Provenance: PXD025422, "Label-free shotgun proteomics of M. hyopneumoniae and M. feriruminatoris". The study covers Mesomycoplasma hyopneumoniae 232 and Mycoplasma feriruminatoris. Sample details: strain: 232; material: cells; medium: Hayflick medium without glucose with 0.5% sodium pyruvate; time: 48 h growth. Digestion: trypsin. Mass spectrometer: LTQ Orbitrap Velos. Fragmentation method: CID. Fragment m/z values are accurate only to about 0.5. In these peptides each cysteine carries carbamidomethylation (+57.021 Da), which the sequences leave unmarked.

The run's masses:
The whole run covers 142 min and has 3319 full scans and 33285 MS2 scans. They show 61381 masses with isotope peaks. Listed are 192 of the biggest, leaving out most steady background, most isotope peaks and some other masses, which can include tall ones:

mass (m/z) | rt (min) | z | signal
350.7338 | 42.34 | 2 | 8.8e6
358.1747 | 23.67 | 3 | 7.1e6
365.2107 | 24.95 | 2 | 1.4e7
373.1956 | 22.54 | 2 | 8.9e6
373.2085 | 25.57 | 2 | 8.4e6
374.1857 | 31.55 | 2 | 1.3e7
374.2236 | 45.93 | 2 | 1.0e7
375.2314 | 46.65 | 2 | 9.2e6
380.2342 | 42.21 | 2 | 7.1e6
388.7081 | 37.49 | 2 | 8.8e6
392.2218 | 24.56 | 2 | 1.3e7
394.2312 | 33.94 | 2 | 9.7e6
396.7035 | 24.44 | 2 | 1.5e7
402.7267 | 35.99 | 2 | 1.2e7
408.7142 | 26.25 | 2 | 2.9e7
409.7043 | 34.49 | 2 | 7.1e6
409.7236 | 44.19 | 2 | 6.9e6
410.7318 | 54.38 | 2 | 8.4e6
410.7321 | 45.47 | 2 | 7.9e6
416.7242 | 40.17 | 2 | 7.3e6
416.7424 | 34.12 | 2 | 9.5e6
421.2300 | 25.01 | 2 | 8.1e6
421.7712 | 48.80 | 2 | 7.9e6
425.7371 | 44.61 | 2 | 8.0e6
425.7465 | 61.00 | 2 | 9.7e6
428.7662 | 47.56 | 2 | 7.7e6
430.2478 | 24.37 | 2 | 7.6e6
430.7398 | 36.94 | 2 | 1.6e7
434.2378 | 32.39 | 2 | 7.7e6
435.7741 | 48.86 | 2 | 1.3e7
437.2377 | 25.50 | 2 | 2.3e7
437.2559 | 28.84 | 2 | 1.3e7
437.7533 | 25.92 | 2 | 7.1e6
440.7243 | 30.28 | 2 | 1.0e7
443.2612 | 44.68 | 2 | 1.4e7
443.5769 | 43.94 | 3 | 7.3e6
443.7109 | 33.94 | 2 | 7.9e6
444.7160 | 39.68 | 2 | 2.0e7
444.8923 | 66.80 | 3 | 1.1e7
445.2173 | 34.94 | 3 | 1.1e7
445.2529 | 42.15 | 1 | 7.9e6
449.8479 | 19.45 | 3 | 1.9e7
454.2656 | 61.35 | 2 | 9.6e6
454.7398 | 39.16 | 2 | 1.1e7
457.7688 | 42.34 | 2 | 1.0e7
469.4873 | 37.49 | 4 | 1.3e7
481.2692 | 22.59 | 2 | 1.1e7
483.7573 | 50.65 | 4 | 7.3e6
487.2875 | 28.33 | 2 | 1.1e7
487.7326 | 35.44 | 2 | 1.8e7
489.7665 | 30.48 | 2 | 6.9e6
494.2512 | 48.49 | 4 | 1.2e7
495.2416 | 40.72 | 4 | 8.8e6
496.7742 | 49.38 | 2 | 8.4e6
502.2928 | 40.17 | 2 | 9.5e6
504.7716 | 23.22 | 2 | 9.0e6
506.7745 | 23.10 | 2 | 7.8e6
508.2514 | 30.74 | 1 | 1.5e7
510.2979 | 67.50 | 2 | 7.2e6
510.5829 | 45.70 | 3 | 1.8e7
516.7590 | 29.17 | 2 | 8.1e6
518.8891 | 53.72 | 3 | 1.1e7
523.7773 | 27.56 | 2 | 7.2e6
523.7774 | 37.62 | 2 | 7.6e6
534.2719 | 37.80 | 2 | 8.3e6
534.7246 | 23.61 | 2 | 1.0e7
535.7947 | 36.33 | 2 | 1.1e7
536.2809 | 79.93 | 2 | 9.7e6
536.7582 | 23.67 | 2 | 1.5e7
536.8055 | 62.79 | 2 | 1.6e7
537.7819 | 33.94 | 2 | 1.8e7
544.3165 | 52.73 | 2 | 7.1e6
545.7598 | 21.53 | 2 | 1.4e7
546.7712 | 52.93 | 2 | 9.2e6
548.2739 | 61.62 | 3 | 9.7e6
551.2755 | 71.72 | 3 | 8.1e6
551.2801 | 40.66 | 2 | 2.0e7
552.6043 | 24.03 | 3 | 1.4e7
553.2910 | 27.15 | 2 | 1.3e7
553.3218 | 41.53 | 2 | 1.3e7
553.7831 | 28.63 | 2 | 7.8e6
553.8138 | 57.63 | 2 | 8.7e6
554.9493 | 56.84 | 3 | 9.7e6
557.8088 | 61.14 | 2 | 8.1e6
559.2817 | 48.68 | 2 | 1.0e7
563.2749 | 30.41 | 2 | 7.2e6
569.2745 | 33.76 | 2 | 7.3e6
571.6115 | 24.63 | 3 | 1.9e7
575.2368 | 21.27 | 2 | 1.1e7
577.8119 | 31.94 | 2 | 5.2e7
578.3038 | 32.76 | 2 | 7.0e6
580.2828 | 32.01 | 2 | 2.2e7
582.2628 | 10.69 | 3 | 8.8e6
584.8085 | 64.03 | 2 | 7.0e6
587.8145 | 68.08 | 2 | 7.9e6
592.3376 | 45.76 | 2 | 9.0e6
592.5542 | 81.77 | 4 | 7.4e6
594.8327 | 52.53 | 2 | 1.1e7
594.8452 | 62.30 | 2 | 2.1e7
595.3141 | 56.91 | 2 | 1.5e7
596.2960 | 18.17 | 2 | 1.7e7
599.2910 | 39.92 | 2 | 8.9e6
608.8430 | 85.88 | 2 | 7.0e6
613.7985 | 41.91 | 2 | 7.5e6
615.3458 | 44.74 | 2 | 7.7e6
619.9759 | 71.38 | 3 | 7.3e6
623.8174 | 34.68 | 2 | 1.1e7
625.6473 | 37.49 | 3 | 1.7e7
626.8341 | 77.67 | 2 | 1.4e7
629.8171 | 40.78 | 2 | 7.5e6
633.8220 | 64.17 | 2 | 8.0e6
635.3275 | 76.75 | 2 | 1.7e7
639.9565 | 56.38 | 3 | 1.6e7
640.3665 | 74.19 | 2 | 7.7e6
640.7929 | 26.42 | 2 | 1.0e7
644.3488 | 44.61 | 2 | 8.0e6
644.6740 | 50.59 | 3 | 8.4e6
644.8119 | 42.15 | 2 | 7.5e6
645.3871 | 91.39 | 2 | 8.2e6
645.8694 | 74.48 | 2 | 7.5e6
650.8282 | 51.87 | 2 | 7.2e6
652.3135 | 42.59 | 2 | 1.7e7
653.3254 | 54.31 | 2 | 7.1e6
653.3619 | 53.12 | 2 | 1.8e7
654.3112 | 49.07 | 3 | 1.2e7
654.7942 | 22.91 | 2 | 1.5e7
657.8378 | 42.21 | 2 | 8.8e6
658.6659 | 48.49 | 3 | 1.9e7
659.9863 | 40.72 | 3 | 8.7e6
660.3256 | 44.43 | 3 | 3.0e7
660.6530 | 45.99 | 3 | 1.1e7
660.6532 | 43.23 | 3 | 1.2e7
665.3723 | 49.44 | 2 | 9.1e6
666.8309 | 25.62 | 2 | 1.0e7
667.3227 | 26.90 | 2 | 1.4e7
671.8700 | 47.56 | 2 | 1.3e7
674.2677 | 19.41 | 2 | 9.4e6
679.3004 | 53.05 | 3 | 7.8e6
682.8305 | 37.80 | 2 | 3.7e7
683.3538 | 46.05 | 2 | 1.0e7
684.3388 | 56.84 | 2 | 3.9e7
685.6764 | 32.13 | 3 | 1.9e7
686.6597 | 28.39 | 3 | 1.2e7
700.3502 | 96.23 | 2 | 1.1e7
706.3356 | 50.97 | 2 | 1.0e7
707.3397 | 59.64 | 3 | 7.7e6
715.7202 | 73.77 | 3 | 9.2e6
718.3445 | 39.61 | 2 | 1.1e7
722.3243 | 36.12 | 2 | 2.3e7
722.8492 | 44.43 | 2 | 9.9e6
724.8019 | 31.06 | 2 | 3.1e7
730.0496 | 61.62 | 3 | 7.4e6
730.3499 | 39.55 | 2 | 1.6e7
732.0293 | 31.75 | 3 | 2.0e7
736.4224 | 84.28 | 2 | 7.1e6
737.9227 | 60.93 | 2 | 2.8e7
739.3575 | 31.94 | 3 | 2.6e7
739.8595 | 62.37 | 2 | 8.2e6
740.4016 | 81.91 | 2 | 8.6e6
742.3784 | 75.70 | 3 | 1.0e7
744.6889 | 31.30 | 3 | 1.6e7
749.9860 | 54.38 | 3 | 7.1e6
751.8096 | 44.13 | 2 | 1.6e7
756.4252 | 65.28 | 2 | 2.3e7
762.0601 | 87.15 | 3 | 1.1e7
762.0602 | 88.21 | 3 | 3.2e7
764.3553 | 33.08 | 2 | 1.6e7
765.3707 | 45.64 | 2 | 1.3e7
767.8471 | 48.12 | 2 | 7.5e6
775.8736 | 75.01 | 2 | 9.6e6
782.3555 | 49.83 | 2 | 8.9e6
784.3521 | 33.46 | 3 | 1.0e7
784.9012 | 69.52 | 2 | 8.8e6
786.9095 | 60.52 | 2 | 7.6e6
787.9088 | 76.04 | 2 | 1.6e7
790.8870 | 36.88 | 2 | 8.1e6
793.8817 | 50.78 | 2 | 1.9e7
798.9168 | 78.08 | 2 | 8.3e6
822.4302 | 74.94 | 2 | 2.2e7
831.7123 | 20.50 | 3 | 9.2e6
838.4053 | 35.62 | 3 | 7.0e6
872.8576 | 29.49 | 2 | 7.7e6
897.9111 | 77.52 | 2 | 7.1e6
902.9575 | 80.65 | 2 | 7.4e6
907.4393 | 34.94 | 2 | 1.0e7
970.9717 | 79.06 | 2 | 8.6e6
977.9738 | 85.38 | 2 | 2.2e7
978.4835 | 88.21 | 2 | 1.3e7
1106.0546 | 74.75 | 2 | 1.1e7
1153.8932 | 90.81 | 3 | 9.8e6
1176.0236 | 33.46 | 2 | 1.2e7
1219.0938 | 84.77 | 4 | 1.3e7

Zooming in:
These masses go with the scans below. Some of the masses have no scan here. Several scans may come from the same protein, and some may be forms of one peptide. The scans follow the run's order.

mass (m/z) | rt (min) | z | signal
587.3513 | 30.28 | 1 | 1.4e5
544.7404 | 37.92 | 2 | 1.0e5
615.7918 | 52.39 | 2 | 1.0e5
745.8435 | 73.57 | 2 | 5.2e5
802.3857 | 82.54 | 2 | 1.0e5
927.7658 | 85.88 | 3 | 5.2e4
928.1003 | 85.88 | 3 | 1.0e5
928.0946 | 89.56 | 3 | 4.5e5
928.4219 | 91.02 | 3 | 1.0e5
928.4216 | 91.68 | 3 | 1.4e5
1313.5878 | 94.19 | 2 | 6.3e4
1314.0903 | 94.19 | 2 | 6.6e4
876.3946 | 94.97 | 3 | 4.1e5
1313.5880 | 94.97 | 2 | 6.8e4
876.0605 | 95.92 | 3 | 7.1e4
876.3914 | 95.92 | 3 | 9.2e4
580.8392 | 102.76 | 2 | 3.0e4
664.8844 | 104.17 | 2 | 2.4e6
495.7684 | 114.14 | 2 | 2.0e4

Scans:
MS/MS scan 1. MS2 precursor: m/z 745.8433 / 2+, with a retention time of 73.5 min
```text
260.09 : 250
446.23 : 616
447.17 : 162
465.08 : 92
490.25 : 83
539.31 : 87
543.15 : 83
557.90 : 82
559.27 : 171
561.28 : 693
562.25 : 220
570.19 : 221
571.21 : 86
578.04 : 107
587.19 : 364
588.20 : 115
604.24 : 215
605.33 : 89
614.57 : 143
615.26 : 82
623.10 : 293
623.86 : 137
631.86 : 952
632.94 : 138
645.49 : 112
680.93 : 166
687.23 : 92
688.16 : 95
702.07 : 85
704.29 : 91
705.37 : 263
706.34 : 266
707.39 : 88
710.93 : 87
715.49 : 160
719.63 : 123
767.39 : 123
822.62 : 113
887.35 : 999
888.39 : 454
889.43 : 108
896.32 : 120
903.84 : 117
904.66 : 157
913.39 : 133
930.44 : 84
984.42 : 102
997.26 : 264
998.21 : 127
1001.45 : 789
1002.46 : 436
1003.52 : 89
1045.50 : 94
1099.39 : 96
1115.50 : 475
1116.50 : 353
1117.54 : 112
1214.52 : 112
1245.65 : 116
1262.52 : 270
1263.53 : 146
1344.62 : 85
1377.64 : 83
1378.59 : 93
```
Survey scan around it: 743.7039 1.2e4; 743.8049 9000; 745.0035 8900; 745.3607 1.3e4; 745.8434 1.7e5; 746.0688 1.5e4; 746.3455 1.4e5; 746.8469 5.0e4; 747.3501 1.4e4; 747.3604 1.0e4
Top candidate: LDFNNYYDGEIK, 0.99
What each peak is:
260.09  y2
446.23  y4
447.17  y4 isotope
490.25  b4
561.28  y5
562.25  y5 isotope
587.19  b5-NH3
588.20  b5-NH3 isotope
604.24  b5
605.33  b5 isotope
631.86  y10++
706.34  y6-H2O
707.39  y6-H2O isotope
767.39  b6
887.35  y7
888.39  y7 isotope
913.39  b7-NH3
930.44  b7
984.42  y8-NH3
1001.45  y8
1002.46  y8 isotope
1045.50  b8
1115.50  y9
1116.50  y9 isotope
1214.52  b10-NH3
1262.52  y10
1263.53  y10 isotope
1344.62  b11
1377.64  y11

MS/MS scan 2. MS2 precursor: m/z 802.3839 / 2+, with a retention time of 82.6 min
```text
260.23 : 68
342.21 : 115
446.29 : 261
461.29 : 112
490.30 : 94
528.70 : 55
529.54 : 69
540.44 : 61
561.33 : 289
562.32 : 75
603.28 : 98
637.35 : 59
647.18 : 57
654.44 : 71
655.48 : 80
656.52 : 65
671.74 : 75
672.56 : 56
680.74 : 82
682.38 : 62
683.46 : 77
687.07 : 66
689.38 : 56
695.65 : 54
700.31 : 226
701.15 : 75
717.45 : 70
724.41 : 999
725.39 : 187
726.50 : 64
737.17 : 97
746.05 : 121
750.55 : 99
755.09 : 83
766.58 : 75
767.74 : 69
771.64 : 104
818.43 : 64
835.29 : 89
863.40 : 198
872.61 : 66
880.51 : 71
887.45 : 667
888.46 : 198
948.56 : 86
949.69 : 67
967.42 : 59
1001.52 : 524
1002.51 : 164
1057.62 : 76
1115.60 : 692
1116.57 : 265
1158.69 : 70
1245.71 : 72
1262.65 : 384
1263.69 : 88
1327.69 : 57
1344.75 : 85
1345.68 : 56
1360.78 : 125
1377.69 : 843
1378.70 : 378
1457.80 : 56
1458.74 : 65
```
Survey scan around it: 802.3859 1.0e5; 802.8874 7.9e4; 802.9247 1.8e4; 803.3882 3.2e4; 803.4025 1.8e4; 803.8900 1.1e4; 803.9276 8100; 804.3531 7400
Compared with scan 1, this peptide measures about 113.08 Da heavier. The peaks in common include scan 1's y2, y4, y5, y7, y8, y9, y10 and y11. Shifted by that mass: that scan's b4 to 603.28 (b5 here), b5 to 717.45 (b6 here), b6 to 880.51 (b7 here), b8 to 1158.69 (b9 here), b11 to 1457.80 (b12 here).
Top candidate: LLDFNNYYDGEIK, 0.99
What each peak is:
260.23  y2
342.21  b3
446.29  y4
461.29  a4
561.33  y5
562.32  y5 isotope
603.28  b5
700.31  b6-NH3
701.15  b6-NH3 isotope
717.45  b6
724.41  y6
725.39  y6 isotope
746.05  y12++
863.40  b7-NH3
880.51  b7
887.45  y7
888.46  y7 isotope
1001.52  y8
1002.51  y8 isotope
1115.60  y9
1116.57  y9 isotope
1158.69  b9
1262.65  y10
1263.69  y10 isotope
1327.69  b11-NH3
1344.75  b11
1345.68  b11 isotope
1377.69  y11
1378.70  y11 isotope
1457.80  b12

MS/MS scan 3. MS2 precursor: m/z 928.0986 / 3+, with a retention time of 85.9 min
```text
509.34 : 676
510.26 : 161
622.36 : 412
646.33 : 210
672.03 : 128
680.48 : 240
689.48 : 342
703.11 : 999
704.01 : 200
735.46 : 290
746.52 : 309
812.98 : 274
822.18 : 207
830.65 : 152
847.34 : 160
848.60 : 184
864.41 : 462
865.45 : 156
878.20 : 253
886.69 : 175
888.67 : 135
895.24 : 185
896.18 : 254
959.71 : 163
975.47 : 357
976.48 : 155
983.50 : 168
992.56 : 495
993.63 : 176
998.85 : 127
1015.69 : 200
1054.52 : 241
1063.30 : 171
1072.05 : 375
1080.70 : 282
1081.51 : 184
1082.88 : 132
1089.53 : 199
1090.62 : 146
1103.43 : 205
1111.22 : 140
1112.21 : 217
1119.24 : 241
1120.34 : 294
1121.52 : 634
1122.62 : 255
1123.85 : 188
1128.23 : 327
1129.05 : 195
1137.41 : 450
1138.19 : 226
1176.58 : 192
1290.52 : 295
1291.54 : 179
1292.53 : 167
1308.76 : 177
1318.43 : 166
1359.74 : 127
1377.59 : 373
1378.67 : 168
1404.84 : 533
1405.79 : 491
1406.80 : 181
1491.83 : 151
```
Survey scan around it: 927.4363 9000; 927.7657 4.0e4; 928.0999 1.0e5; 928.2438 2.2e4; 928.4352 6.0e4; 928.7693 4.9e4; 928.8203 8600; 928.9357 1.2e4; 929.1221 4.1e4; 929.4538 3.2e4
Top candidate: RNSSNSGGSQNSNSPWEQEIISQFK with an M+1 precursor, 0.60 / RN(+0.98)SSNSGGSQNSNSPWEQEIISQFK, 0.10 / RNSSN(+0.98)SGGSQNSNSPWEQEIISQFK, 0.10 / RNSSNSGGSQNSNSPWEQ(+0.98)EIISQFK, 0.05
A deamidated peptide is hard to tell from a heavier isotope of the unmodified one.
What each peak is for the first candidate:
509.34  y4
510.26  y4 isotope
622.36  y5
646.33  b6
680.48  b14-H2O++
689.48  b14++
703.11  y11++
735.46  y6
746.52  y12++
847.34  b9
864.41  y7
865.45  y7 isotope
959.71  b18++ or y16-NH3++
975.47  b10
976.48  b10 isotope
992.56  y8
993.63  y8 isotope
1080.70  b20++
1089.53  b11
1090.62  b11 isotope
1112.21  y20++
1121.52  y9
1122.62  y9 isotope
1128.23  b21-H2O++
1137.41  b21++
1176.58  b12
1290.52  b13
1291.54  b13 isotope
1318.43  b24++
1377.59  b14
1378.67  b14 isotope
1404.84  y11
1405.79  y11 isotope
1491.83  y12

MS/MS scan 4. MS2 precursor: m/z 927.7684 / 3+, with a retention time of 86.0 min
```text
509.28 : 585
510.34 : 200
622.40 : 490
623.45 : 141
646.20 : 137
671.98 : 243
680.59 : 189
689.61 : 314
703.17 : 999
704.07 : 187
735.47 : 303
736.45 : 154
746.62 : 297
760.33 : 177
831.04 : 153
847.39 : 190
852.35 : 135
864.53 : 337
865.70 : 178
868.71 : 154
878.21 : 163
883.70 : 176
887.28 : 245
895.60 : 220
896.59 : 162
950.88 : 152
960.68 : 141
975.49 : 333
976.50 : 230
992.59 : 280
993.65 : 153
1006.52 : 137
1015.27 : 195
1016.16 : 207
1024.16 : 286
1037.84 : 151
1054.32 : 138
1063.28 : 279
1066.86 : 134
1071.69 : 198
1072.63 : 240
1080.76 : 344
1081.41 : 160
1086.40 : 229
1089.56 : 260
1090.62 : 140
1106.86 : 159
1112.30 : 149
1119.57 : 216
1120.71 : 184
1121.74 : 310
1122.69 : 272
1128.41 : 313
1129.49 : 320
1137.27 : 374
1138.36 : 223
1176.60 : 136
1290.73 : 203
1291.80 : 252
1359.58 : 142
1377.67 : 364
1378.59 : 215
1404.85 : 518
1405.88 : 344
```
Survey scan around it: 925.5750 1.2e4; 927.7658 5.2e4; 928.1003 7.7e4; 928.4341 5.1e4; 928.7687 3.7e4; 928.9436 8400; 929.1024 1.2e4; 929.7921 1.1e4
Top candidate: RNSSNSGGSQNSNSPWEQEIISQFK, 0.99
What each peak is:
509.28  y4
510.34  y4 isotope
622.40  y5
623.45  y5 isotope
646.20  b6 or b13++
689.61  b14++
703.17  y11++ or b7
735.47  y6
736.45  y6 isotope
746.62  y12++
760.33  b8
831.04  b16++
847.39  b9
864.53  y7
865.70  y7 isotope
895.60  b17++
975.49  b10
976.50  b10 isotope
992.59  y8
993.65  y8 isotope
1024.16  b19++
1071.69  b20-H2O++
1080.76  b20++
1089.56  b11
1090.62  b11 isotope
1112.30  y20++
1121.74  y9
1122.69  y9 isotope
1137.27  b21++
1176.60  b12
1290.73  y10-NH3 or b13
1359.58  b14-H2O
1377.67  b14
1378.59  b14 isotope
1404.85  y11
1405.88  y11 isotope

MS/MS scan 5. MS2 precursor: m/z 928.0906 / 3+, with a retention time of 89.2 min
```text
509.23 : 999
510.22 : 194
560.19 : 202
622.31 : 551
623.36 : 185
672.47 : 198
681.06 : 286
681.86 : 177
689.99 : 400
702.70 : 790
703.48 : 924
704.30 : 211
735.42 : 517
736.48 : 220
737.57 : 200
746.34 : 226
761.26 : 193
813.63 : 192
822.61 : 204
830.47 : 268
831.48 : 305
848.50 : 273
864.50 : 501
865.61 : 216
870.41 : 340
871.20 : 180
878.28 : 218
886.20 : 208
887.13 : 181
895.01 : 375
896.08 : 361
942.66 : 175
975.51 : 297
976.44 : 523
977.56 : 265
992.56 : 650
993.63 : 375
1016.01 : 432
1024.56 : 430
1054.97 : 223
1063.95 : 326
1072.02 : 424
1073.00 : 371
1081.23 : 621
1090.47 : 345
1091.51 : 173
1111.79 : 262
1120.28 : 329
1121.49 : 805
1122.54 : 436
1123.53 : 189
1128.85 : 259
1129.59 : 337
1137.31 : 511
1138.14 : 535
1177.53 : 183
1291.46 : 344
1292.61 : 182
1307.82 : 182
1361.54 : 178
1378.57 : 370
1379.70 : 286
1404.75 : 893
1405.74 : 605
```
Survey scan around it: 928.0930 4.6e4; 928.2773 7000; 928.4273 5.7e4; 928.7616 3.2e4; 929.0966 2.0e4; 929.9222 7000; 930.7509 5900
Against scan 4, the neutral mass is about 0.97 Da heavier. Recurring here: that scan's y4, y5, y6, y7, y8, y9, y11 and y12++.
Top candidate: RNSSN(+0.98)SGGSQNSNSPWEQEIISQFK, 0.50 / RN(+0.98)SSNSGGSQNSNSPWEQEIISQFK, 0.40
These differ only in where the modification sits.
What each peak is for the first candidate:
509.23  y4
510.22  y4 isotope
560.19  b5
622.31  y5
623.36  y5 isotope
689.99  b14++
735.42  y6
736.48  y6 isotope
746.34  y12++
761.26  b8
831.48  b16++
848.50  b9
864.50  y7
865.61  y7 isotope
975.51  y8-NH3
976.44  b10
977.56  b10 isotope
992.56  y8
993.63  y8 isotope
1024.56  b19++
1081.23  b20++
1090.47  b11
1091.51  b11 isotope
1121.49  y9
1122.54  y9 isotope
1177.53  b12
1291.46  b13
1292.61  b13 isotope
1307.82  y10
1361.54  b14-NH3
1378.57  b14
1379.70  b14 isotope
1404.75  y11
1405.74  y11 isotope

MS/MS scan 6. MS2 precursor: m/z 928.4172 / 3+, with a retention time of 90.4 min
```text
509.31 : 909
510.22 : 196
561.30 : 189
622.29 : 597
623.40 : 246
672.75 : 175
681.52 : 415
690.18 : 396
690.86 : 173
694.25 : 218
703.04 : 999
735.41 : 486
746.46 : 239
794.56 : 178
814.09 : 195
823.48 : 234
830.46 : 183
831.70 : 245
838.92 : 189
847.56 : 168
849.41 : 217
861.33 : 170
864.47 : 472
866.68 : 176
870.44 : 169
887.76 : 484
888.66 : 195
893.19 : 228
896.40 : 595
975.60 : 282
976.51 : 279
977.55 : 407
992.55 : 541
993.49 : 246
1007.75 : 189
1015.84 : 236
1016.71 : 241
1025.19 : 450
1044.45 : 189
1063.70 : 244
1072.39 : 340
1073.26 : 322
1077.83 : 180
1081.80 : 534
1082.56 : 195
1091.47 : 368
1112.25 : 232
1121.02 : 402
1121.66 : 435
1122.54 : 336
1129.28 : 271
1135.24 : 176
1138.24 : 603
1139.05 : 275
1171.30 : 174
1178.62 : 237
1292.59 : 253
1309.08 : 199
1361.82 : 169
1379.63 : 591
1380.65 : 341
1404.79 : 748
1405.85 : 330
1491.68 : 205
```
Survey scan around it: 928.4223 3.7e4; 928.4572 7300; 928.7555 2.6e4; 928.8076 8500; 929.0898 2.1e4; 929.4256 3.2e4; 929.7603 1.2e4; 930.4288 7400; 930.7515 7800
Top candidate: RN(+0.98)SSN(+0.98)SGGSQNSNSPWEQEIISQFK, 0.35 / RN(+0.98)SSNSGGSQN(+0.98)SNSPWEQEIISQFK, 0.20 / RNSSN(+0.98)SGGSQN(+0.98)SNSPWEQEIISQFK, 0.15 / RN(+0.98)SSNSGGSQ(+0.98)NSNSPWEQEIISQFK, 0.05
These differ only in where the modification sits.
What each peak is for the first candidate:
509.31  y4
510.22  y4 isotope
561.30  b5
622.29  y5
623.40  y5 isotope
690.18  b14++
703.04  y11++
735.41  y6
746.46  y12++
794.56  y13-H2O++
849.41  b9
864.47  y7
896.40  b17++
977.55  b10
992.55  y8
993.49  y8 isotope
1025.19  b19++
1081.80  b20++
1091.47  b11
1112.25  y20++
1121.66  y9
1122.54  y9 isotope
1138.24  b21++
1178.62  b12
1292.59  b13
1379.63  b14
1380.65  b14 isotope
1404.79  y11
1405.85  y11 isotope
1491.68  y12

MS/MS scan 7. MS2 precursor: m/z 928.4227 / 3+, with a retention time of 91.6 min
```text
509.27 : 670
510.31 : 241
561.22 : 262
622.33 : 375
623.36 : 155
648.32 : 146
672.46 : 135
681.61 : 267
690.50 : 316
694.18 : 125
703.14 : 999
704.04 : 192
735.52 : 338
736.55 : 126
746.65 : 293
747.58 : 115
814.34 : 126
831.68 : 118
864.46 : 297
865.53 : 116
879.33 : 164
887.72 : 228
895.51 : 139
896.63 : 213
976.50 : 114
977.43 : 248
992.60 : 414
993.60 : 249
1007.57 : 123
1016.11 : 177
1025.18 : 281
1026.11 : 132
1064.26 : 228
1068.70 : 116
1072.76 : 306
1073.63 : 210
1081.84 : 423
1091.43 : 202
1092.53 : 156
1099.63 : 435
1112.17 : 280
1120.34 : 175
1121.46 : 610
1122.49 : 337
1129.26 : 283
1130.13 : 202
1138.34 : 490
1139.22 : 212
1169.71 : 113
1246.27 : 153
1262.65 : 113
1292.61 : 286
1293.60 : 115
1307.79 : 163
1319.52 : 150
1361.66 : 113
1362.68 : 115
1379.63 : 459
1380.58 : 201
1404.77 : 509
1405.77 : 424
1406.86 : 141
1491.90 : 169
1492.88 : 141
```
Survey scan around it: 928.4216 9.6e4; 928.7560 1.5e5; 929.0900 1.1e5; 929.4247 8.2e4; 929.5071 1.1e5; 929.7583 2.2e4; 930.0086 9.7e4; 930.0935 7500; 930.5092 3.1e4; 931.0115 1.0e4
Relative to scan 4, the neutral mass is about 1.96 Da heavier. Recurring here: scan 4's y5, y6, y7, y8, y9, y11, y12++ and y20++.
Top candidate: RN(+0.98)SSN(+0.98)SGGSQNSNSPWEQEIISQFK, 0.60 / RN(+0.98)SSNSGGSQN(+0.98)SNSPWEQEIISQFK, 0.10 / RNSSN(+0.98)SGGSQN(+0.98)SNSPWEQEIISQFK, 0.10
These differ only in where the modification sits.
What each peak is for the first candidate:
509.27  y4
510.31  y4 isotope
561.22  b5
622.33  y5
623.36  y5 isotope
648.32  b6
690.50  b14++
703.14  y11++
735.52  y6
736.55  y6 isotope
746.65  y12++
864.46  y7
865.53  y7 isotope
896.63  b17++
977.43  b10
992.60  y8
993.60  y8 isotope
1016.11  b19-H2O++
1025.18  b19++
1068.70  y19++
1081.84  b20++
1091.43  b11
1092.53  b11 isotope
1112.17  y20++
1121.46  y9
1122.49  y9 isotope
1129.26  b21-H2O++
1138.34  b21++
1169.71  y21++
1292.61  b13
1293.60  b13 isotope
1307.79  y10
1379.63  b14
1380.58  b14 isotope
1404.77  y11
1405.77  y11 isotope
1491.90  y12
1492.88  y12 isotope

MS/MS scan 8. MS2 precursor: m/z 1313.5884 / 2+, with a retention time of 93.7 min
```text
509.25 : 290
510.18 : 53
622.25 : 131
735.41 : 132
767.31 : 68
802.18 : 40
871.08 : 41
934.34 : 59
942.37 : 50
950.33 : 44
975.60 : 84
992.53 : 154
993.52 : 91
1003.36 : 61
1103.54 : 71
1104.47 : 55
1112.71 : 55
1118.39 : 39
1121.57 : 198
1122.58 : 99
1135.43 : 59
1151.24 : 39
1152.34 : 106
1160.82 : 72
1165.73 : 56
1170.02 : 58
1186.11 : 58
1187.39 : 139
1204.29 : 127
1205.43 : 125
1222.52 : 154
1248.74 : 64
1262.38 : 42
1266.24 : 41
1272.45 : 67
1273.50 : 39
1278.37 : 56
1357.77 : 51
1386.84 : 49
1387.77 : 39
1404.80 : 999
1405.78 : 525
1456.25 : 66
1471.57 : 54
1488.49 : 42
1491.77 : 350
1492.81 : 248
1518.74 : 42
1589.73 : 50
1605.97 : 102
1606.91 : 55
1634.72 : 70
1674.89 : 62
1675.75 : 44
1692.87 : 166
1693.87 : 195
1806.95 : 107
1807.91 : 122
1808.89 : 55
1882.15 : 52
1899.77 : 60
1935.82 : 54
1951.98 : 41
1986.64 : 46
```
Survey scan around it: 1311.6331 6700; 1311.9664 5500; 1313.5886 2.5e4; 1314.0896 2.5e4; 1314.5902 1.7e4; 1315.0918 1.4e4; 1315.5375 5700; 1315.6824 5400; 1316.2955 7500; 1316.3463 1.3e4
Compared with scan 4, the neutral mass is about 155.12 Da lighter. Recurring here: that scan's y4, y5, y6, y8, y9, y11 and y20++. Shifted by that mass: scan 4's b11 to 934.34 (b10 here), b14 to 1222.52 (b13 here).
Top candidate: NSSNSGGSQN(+0.98)SNSPWEQEIISQFK, 0.75 / NSSNSGGSQNSN(+0.98)SPWEQEIISQFK, 0.10 / NSSNSGGSQ(+0.98)NSNSPWEQEIISQFK, 0.05
These differ only in where the modification sits.
What each peak is for the first candidate:
509.25  y4
510.18  y4 isotope
622.25  y5
735.41  y6
802.18  b9-NH3
934.34  b10
975.60  y8-NH3
992.53  y8
993.52  y8 isotope
1003.36  b11-H2O
1112.71  y20++
1118.39  b12-NH3
1121.57  y9
1122.58  y9 isotope
1135.43  b12
1204.29  y22-H2O++
1222.52  b13
1386.84  y11-H2O
1404.80  y11
1405.78  y11 isotope
1491.77  y12
1492.81  y12 isotope
1605.97  y13
1606.91  y13 isotope
1634.72  b16
1674.89  y14-H2O
1692.87  y14
1693.87  y14 isotope
1807.91  y15
1808.89  y15 isotope
1935.82  y16

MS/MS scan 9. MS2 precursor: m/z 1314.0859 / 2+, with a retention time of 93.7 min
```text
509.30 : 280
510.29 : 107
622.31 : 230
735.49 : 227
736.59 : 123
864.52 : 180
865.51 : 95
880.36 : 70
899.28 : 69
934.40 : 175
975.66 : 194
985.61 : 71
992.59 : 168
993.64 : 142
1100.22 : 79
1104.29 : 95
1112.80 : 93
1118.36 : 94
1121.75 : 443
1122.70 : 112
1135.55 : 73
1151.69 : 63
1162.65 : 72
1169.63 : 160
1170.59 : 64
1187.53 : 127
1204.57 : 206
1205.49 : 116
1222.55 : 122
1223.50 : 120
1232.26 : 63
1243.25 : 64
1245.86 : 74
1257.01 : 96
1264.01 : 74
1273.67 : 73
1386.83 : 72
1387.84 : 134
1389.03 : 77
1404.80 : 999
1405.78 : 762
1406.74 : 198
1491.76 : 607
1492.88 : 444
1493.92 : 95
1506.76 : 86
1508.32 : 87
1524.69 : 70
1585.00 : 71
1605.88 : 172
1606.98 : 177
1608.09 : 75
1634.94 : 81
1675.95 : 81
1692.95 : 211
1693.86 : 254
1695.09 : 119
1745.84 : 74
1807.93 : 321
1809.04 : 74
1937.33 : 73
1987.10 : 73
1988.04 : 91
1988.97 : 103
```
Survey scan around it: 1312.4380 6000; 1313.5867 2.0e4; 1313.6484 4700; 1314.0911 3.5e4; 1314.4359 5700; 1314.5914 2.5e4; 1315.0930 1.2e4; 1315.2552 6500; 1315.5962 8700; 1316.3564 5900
Top candidate: N(+0.98)SSNSGGSQNSNSPWEQEIISQFK with an M+1 precursor, 0.25 / N(+0.98)SSNSGGSQNSNSPWEQ(+0.98)EIISQFK, 0.20 / NSSN(+0.98)SGGSQNSNSPWEQ(+0.98)EIISQFK, 0.10 / NSSNSGGSQN(+0.98)SNSPWEQ(+0.98)EIISQFK, 0.10
What each peak is for the first candidate:
509.30  y4
510.29  y4 isotope
622.31  y5
735.49  y6
736.59  y6 isotope
864.52  y7
865.51  y7 isotope
934.40  b10
992.59  y8
1118.36  b12-NH3
1121.75  y9
1122.70  y9 isotope
1135.55  b12
1204.57  b13-H2O
1222.55  b13
1386.83  y11-H2O
1387.84  y11-NH3
1389.03  y11-NH3 isotope
1404.80  y11
1405.78  y11 isotope
1491.76  y12
1492.88  y12 isotope
1605.88  y13
1606.98  y13 isotope
1692.95  y14
1693.86  y14 isotope
1745.84  b17-NH3

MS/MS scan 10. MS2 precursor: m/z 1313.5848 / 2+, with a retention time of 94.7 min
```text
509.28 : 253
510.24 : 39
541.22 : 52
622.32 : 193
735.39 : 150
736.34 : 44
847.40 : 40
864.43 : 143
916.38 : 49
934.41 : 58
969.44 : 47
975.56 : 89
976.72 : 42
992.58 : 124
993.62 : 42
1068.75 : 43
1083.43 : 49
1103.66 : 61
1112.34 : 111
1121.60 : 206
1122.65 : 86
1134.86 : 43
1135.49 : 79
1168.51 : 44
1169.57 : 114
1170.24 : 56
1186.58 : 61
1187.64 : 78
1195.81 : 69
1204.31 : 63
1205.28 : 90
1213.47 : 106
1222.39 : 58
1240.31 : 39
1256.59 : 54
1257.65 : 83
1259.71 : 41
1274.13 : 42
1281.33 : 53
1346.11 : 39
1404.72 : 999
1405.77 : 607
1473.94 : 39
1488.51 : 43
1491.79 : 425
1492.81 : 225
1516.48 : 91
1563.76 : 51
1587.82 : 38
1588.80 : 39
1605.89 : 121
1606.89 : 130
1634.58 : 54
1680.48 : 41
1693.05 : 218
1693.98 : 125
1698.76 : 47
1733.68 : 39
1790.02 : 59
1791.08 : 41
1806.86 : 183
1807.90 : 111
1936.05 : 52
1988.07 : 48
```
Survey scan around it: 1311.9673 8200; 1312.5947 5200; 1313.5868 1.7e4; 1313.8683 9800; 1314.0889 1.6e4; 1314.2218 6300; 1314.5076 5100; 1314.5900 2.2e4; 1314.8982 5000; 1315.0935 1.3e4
Compared with scan 4, the neutral mass is about 155.13 Da lighter. Recurring here: scan 4's y4, y5, y6, y7, y8, y9, y11 and y20++. Shifted by that mass: that scan's b11 to 934.41 (b10 here), b14 to 1222.39 (b13 here).
Top candidate: NSSNSGGSQN(+0.98)SNSPWEQEIISQFK, 0.50 / NSSNSGGSQ(+0.98)NSNSPWEQEIISQFK, 0.20 / NSSN(+0.98)SGGSQNSNSPWEQEIISQFK, 0.15 / NSSNSGGSQNSN(+0.98)SPWEQEIISQFK, 0.10
These differ only in where the modification sits.
What each peak is for the first candidate:
509.28  y4
510.24  y4 isotope
622.32  y5
735.39  y6
736.34  y6 isotope
864.43  y7
916.38  b10-H2O
934.41  b10
975.56  y8-NH3
976.72  y8-NH3 isotope
992.58  y8
993.62  y8 isotope
1112.34  y20++
1121.60  y9
1122.65  y9 isotope
1135.49  b12
1169.57  y21++
1213.47  y22++
1222.39  b13
1256.59  y23++
1404.72  y11
1405.77  y11 isotope
1488.51  b15-NH3
1491.79  y12
1492.81  y12 isotope
1587.82  y13-H2O
1605.89  y13
1606.89  y13 isotope
1634.58  b16
1807.90  y15
1936.05  y16

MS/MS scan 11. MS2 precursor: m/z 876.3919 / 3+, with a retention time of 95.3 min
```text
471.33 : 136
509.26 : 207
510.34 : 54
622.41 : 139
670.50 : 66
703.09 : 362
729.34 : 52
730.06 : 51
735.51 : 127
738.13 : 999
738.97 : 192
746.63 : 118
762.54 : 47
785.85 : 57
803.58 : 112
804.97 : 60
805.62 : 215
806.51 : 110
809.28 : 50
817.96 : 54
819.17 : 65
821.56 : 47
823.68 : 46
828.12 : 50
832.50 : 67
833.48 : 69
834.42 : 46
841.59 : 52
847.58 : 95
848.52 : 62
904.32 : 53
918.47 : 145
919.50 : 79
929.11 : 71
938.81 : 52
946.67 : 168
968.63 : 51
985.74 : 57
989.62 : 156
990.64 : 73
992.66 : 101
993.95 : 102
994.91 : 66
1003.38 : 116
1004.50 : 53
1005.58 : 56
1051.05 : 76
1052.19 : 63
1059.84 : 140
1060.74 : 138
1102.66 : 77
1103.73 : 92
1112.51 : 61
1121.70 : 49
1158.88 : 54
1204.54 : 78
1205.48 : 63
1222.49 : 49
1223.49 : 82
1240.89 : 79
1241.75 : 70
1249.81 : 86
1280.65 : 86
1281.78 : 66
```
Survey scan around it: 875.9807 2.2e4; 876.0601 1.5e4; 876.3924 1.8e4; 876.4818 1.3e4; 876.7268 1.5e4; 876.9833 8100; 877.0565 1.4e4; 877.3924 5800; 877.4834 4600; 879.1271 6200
Top candidate: N(+0.98)SSNSGGSQN(+0.98)SNSPWEQEIISQFK, 0.15 / N(+0.98)SSNSGGSQNSN(+0.98)SPWEQEIISQFK, 0.15 / NSSNSGGSQNSN(+0.98)SPWEQEIISQFK with an M+1 precursor, 0.10 / NSSN(+0.98)SGGSQN(+0.98)SNSPWEQEIISQFK, 0.10
What each peak is for the first candidate:
509.26  y4
510.34  y4 isotope
622.41  y5
703.09  y11++
735.51  y6
746.63  y12++
803.58  y13++
968.63  y16++
992.66  y8
1103.73  b21++ or y20-H2O++
1112.51  y20++
1121.70  y9
1223.49  b13

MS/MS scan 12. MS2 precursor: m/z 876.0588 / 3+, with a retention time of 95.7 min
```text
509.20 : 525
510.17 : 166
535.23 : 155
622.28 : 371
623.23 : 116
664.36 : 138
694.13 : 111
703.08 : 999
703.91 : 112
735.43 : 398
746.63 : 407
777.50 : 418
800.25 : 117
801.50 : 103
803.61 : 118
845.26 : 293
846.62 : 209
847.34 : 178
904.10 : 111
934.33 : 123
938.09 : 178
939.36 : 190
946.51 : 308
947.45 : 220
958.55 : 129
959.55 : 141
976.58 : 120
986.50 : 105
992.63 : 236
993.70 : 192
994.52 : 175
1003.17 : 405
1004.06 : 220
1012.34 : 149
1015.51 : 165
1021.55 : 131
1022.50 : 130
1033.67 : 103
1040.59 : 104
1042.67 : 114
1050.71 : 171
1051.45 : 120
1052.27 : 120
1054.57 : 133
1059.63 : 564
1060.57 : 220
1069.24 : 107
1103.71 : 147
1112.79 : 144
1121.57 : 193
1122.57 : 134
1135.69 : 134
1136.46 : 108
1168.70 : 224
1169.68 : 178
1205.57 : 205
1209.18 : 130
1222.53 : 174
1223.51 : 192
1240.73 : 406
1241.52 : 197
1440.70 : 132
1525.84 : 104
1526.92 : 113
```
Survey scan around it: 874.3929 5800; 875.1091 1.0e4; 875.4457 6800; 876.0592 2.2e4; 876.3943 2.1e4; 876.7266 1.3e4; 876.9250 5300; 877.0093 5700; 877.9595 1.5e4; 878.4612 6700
Relative to scan 4, the neutral mass is about 155.13 Da lighter. Recurring here: that scan's y4, y5, y6, y8, y9, y12++ and y20++. Shifted by that mass, divided by the ion's charge: scan 4's b11 to 934.33 (b10 here), b12 to 1021.55 (b11 here), b14 to 1222.53 (b13 here), b19++ to 946.51 (b18++ here), b20++ to 1003.17 (b19++ here).
Top candidate: NSSNSGGSQN(+0.98)SNSPWEQEIISQFK, 0.50 / NSSNSGGSQNSN(+0.98)SPWEQEIISQFK, 0.20 / NSSNSGGSQ(+0.98)NSNSPWEQEIISQFK, 0.15 / N(+0.98)SSNSGGSQNSNSPWEQEIISQFK, 0.05
These differ only in where the modification sits.
What each peak is for the first candidate:
509.20  y4
510.17  y4 isotope
622.28  y5
623.23  y5 isotope
703.08  y11++
735.43  y6
746.63  y12++
803.61  y13++
847.34  y14++ or y7-NH3
934.33  b10
946.51  b18++
992.63  y8
1003.17  b19++
1012.34  y17++
1021.55  b11
1040.59  y18++
1059.63  b20++
1069.24  y19++
1112.79  y20++
1121.57  y9
1122.57  y9 isotope
1222.53  b13
1240.73  b23++

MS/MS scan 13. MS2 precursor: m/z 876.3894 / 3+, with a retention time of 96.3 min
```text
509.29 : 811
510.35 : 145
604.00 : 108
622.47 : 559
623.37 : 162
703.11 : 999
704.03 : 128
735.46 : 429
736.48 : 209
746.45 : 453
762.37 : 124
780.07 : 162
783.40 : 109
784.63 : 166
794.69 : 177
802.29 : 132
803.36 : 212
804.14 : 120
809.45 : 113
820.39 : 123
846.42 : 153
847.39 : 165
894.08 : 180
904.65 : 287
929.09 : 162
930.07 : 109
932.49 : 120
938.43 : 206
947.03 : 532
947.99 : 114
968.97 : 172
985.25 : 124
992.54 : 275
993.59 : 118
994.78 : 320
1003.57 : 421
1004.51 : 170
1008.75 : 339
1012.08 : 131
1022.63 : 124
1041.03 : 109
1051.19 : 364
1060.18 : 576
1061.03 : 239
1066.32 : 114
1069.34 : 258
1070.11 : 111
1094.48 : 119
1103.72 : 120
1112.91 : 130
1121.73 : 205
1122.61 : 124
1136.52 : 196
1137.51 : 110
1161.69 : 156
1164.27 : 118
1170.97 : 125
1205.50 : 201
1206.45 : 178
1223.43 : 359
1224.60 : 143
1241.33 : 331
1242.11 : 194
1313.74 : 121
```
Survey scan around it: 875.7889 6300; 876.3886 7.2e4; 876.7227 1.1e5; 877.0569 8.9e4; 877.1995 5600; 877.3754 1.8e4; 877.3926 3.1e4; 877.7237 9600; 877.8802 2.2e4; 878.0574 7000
Top candidate: NSSNSGGSQ(+0.98)NSN(+0.98)SPWEQEIISQFK, 0.35 / NSSNSGGSQN(+0.98)SN(+0.98)SPWEQEIISQFK, 0.25 / N(+0.98)SSNSGGSQNSN(+0.98)SPWEQEIISQFK, 0.15 / NSSNSGGSQ(+0.98)N(+0.98)SNSPWEQEIISQFK, 0.10
These differ only in where the modification sits.
What each peak is for the first candidate:
509.29  y4
510.35  y4 isotope
622.47  y5
623.37  y5 isotope
703.11  y11++
735.46  y6
736.48  y6 isotope
746.45  y12++
802.29  b9-H2O
809.45  b16-H2O++
820.39  b9
847.39  y14++ or y7-NH3
904.65  y15++
947.03  b18++
968.97  y16++
992.54  y8
993.59  y8 isotope
1003.57  b19++
1041.03  y18++
1051.19  b20-H2O++
1060.18  b20++
1094.48  b21-H2O++
1103.72  b21++
1121.73  y9
1122.61  y9 isotope
1136.52  b12
1137.51  b12 isotope
1223.43  b13
1224.60  b13 isotope
1241.33  b23++

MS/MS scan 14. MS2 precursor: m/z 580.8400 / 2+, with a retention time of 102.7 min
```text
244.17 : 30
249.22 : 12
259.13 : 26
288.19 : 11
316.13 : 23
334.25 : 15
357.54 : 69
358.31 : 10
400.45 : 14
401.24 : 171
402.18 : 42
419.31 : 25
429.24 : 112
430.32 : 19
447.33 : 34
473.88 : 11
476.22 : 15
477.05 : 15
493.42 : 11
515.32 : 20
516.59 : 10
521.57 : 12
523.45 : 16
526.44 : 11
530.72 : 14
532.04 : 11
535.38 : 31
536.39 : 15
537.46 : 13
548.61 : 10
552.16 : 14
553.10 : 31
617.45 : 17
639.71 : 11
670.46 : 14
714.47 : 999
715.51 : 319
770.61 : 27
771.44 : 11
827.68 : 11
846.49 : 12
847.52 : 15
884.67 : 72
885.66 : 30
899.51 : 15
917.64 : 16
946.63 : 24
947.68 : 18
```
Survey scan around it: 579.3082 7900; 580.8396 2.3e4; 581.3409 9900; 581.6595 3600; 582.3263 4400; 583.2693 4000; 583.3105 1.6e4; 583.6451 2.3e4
Top candidate: EFGLPLFLPK, 0.99
What each peak is:
244.17  y2
259.13  b2-H2O
316.13  b3-H2O
357.54  y3
419.31  a4
429.24  b4-H2O
430.32  b4-H2O isotope
447.33  b4
714.47  y6
715.51  y6 isotope
884.67  y8
885.66  y8 isotope

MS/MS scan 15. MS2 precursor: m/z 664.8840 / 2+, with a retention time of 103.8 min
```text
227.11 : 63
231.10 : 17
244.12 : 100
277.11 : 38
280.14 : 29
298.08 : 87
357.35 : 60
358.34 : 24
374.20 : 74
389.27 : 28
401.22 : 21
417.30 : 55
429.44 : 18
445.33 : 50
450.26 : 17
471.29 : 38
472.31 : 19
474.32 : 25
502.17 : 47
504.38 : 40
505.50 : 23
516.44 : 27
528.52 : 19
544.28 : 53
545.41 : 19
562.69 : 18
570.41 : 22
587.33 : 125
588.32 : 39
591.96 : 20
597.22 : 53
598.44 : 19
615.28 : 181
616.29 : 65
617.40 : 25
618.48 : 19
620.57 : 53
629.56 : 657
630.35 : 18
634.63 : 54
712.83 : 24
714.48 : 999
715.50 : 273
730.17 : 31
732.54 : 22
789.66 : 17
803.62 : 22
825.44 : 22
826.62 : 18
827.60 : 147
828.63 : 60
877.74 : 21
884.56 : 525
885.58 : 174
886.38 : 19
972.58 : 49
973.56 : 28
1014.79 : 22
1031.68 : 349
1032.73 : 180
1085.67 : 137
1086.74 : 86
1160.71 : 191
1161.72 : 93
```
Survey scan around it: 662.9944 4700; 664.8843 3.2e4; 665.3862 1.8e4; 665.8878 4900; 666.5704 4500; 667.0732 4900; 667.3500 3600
Relative to scan 14, the neutral mass is about 168.09 Da heavier. The peaks in common include scan 14's y2, y3, y6 and y8. Moved by the same mass: that scan's b4 to 615.28 (b6 here).
Top candidate: APEFGLPLFLPK, 0.99
What each peak is:
227.11  y2-NH3
244.12  y2
280.14  b3-H2O
298.08  b3
357.35  y3
417.30  a4
445.33  b4
474.32  a5
502.17  b5
504.38  y4
516.44  y9++
587.33  a6
615.28  b6
616.29  b6 isotope
617.40  y5
629.56  y11++
714.48  y6
715.50  y6 isotope
825.44  b8
827.60  y7
828.63  y7 isotope
884.56  y8
885.58  y8 isotope
972.58  b9
973.56  b9 isotope
1031.68  y9
1032.73  y9 isotope
1085.67  b10
1086.74  b10 isotope
1160.71  y10
1161.72  y10 isotope

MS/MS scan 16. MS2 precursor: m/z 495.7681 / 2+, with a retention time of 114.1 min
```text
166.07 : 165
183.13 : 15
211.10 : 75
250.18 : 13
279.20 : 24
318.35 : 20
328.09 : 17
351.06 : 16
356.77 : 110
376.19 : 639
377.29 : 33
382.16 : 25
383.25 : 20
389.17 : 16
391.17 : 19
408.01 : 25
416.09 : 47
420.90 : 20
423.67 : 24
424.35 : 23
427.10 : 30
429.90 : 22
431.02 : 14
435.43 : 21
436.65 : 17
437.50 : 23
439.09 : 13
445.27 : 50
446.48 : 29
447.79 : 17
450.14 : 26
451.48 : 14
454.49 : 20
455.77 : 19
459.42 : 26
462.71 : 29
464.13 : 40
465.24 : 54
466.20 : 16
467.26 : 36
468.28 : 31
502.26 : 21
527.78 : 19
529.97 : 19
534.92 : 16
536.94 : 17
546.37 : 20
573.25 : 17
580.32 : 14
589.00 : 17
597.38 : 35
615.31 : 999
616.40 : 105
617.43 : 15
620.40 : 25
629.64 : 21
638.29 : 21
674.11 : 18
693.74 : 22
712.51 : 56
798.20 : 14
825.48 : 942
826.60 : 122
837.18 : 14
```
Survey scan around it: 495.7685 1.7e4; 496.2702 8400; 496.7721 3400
Against scan 15, this peptide measures about 338.23 Da lighter. The peaks in common include that scan's b4, b5, b6 and b8. Moved by the same mass: that scan's y4 to 166.07 (y1 here), y5 to 279.20 (y2 here), y6 to 376.19 (y3 here).
Top candidate: APEFGLPLF, 0.99
What each peak is:
166.07  y1
279.20  y2
376.19  y3
377.29  y3 isotope
445.27  b4
502.26  b5
597.38  b6-H2O
615.31  b6
616.40  b6 isotope
712.51  b7
825.48  b8
826.60  b8 isotope

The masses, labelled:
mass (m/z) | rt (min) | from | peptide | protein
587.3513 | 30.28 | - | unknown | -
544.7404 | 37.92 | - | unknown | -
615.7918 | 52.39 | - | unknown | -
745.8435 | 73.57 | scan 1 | LDFNNYYDGEIK | mhp493
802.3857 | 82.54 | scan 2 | LLDFNNYYDGEIK | mhp493
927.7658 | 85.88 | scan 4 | RNSSNSGGSQNSNSPWEQEIISQFK | mhp493
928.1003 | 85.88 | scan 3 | RNSSNSGGSQNSNSPWEQEIISQFK with an M+1 precursor (uncertain) | mhp493
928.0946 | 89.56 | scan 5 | RNSSN(+0.98)SGGSQNSNSPWEQEIISQFK (site uncertain) | mhp493
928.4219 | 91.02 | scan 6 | RN(+0.98)SSN(+0.98)SGGSQNSNSPWEQEIISQFK (only a guess) | mhp493, if the peptide is right
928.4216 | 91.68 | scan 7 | RN(+0.98)SSN(+0.98)SGGSQNSNSPWEQEIISQFK (uncertain) | mhp493, if the peptide is right
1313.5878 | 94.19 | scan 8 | NSSNSGGSQN(+0.98)SNSPWEQEIISQFK (site uncertain) | mhp493
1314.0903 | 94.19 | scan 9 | N(+0.98)SSNSGGSQNSNSPWEQEIISQFK with an M+1 precursor (only a guess) | mhp493, if the peptide is right
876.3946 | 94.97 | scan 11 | N(+0.98)SSNSGGSQN(+0.98)SNSPWEQEIISQFK (only a guess) | mhp493, if the peptide is right
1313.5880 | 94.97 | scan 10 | NSSNSGGSQN(+0.98)SNSPWEQEIISQFK (site uncertain) | mhp493
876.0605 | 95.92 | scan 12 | NSSNSGGSQN(+0.98)SNSPWEQEIISQFK (site uncertain) | mhp493
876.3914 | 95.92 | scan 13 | NSSNSGGSQ(+0.98)NSN(+0.98)SPWEQEIISQFK (site uncertain) | mhp493
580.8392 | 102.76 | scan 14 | EFGLPLFLPK | mhp493
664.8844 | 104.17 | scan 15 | APEFGLPLFLPK | mhp493
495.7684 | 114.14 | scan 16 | APEFGLPLF | mhp493

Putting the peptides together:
- Scans 1, 2, 3, 4, 5, 8, 10, 12, 13, 14, 15 and 16: 7 peptides of Uncharacterized protein (mhp493, Q600G2, Mesomycoplasma hyopneumoniae). These scans cover residues 738-762 and 766-790 of its 1879 residues. Scans 6, 7, 9 and 11 may belong here too.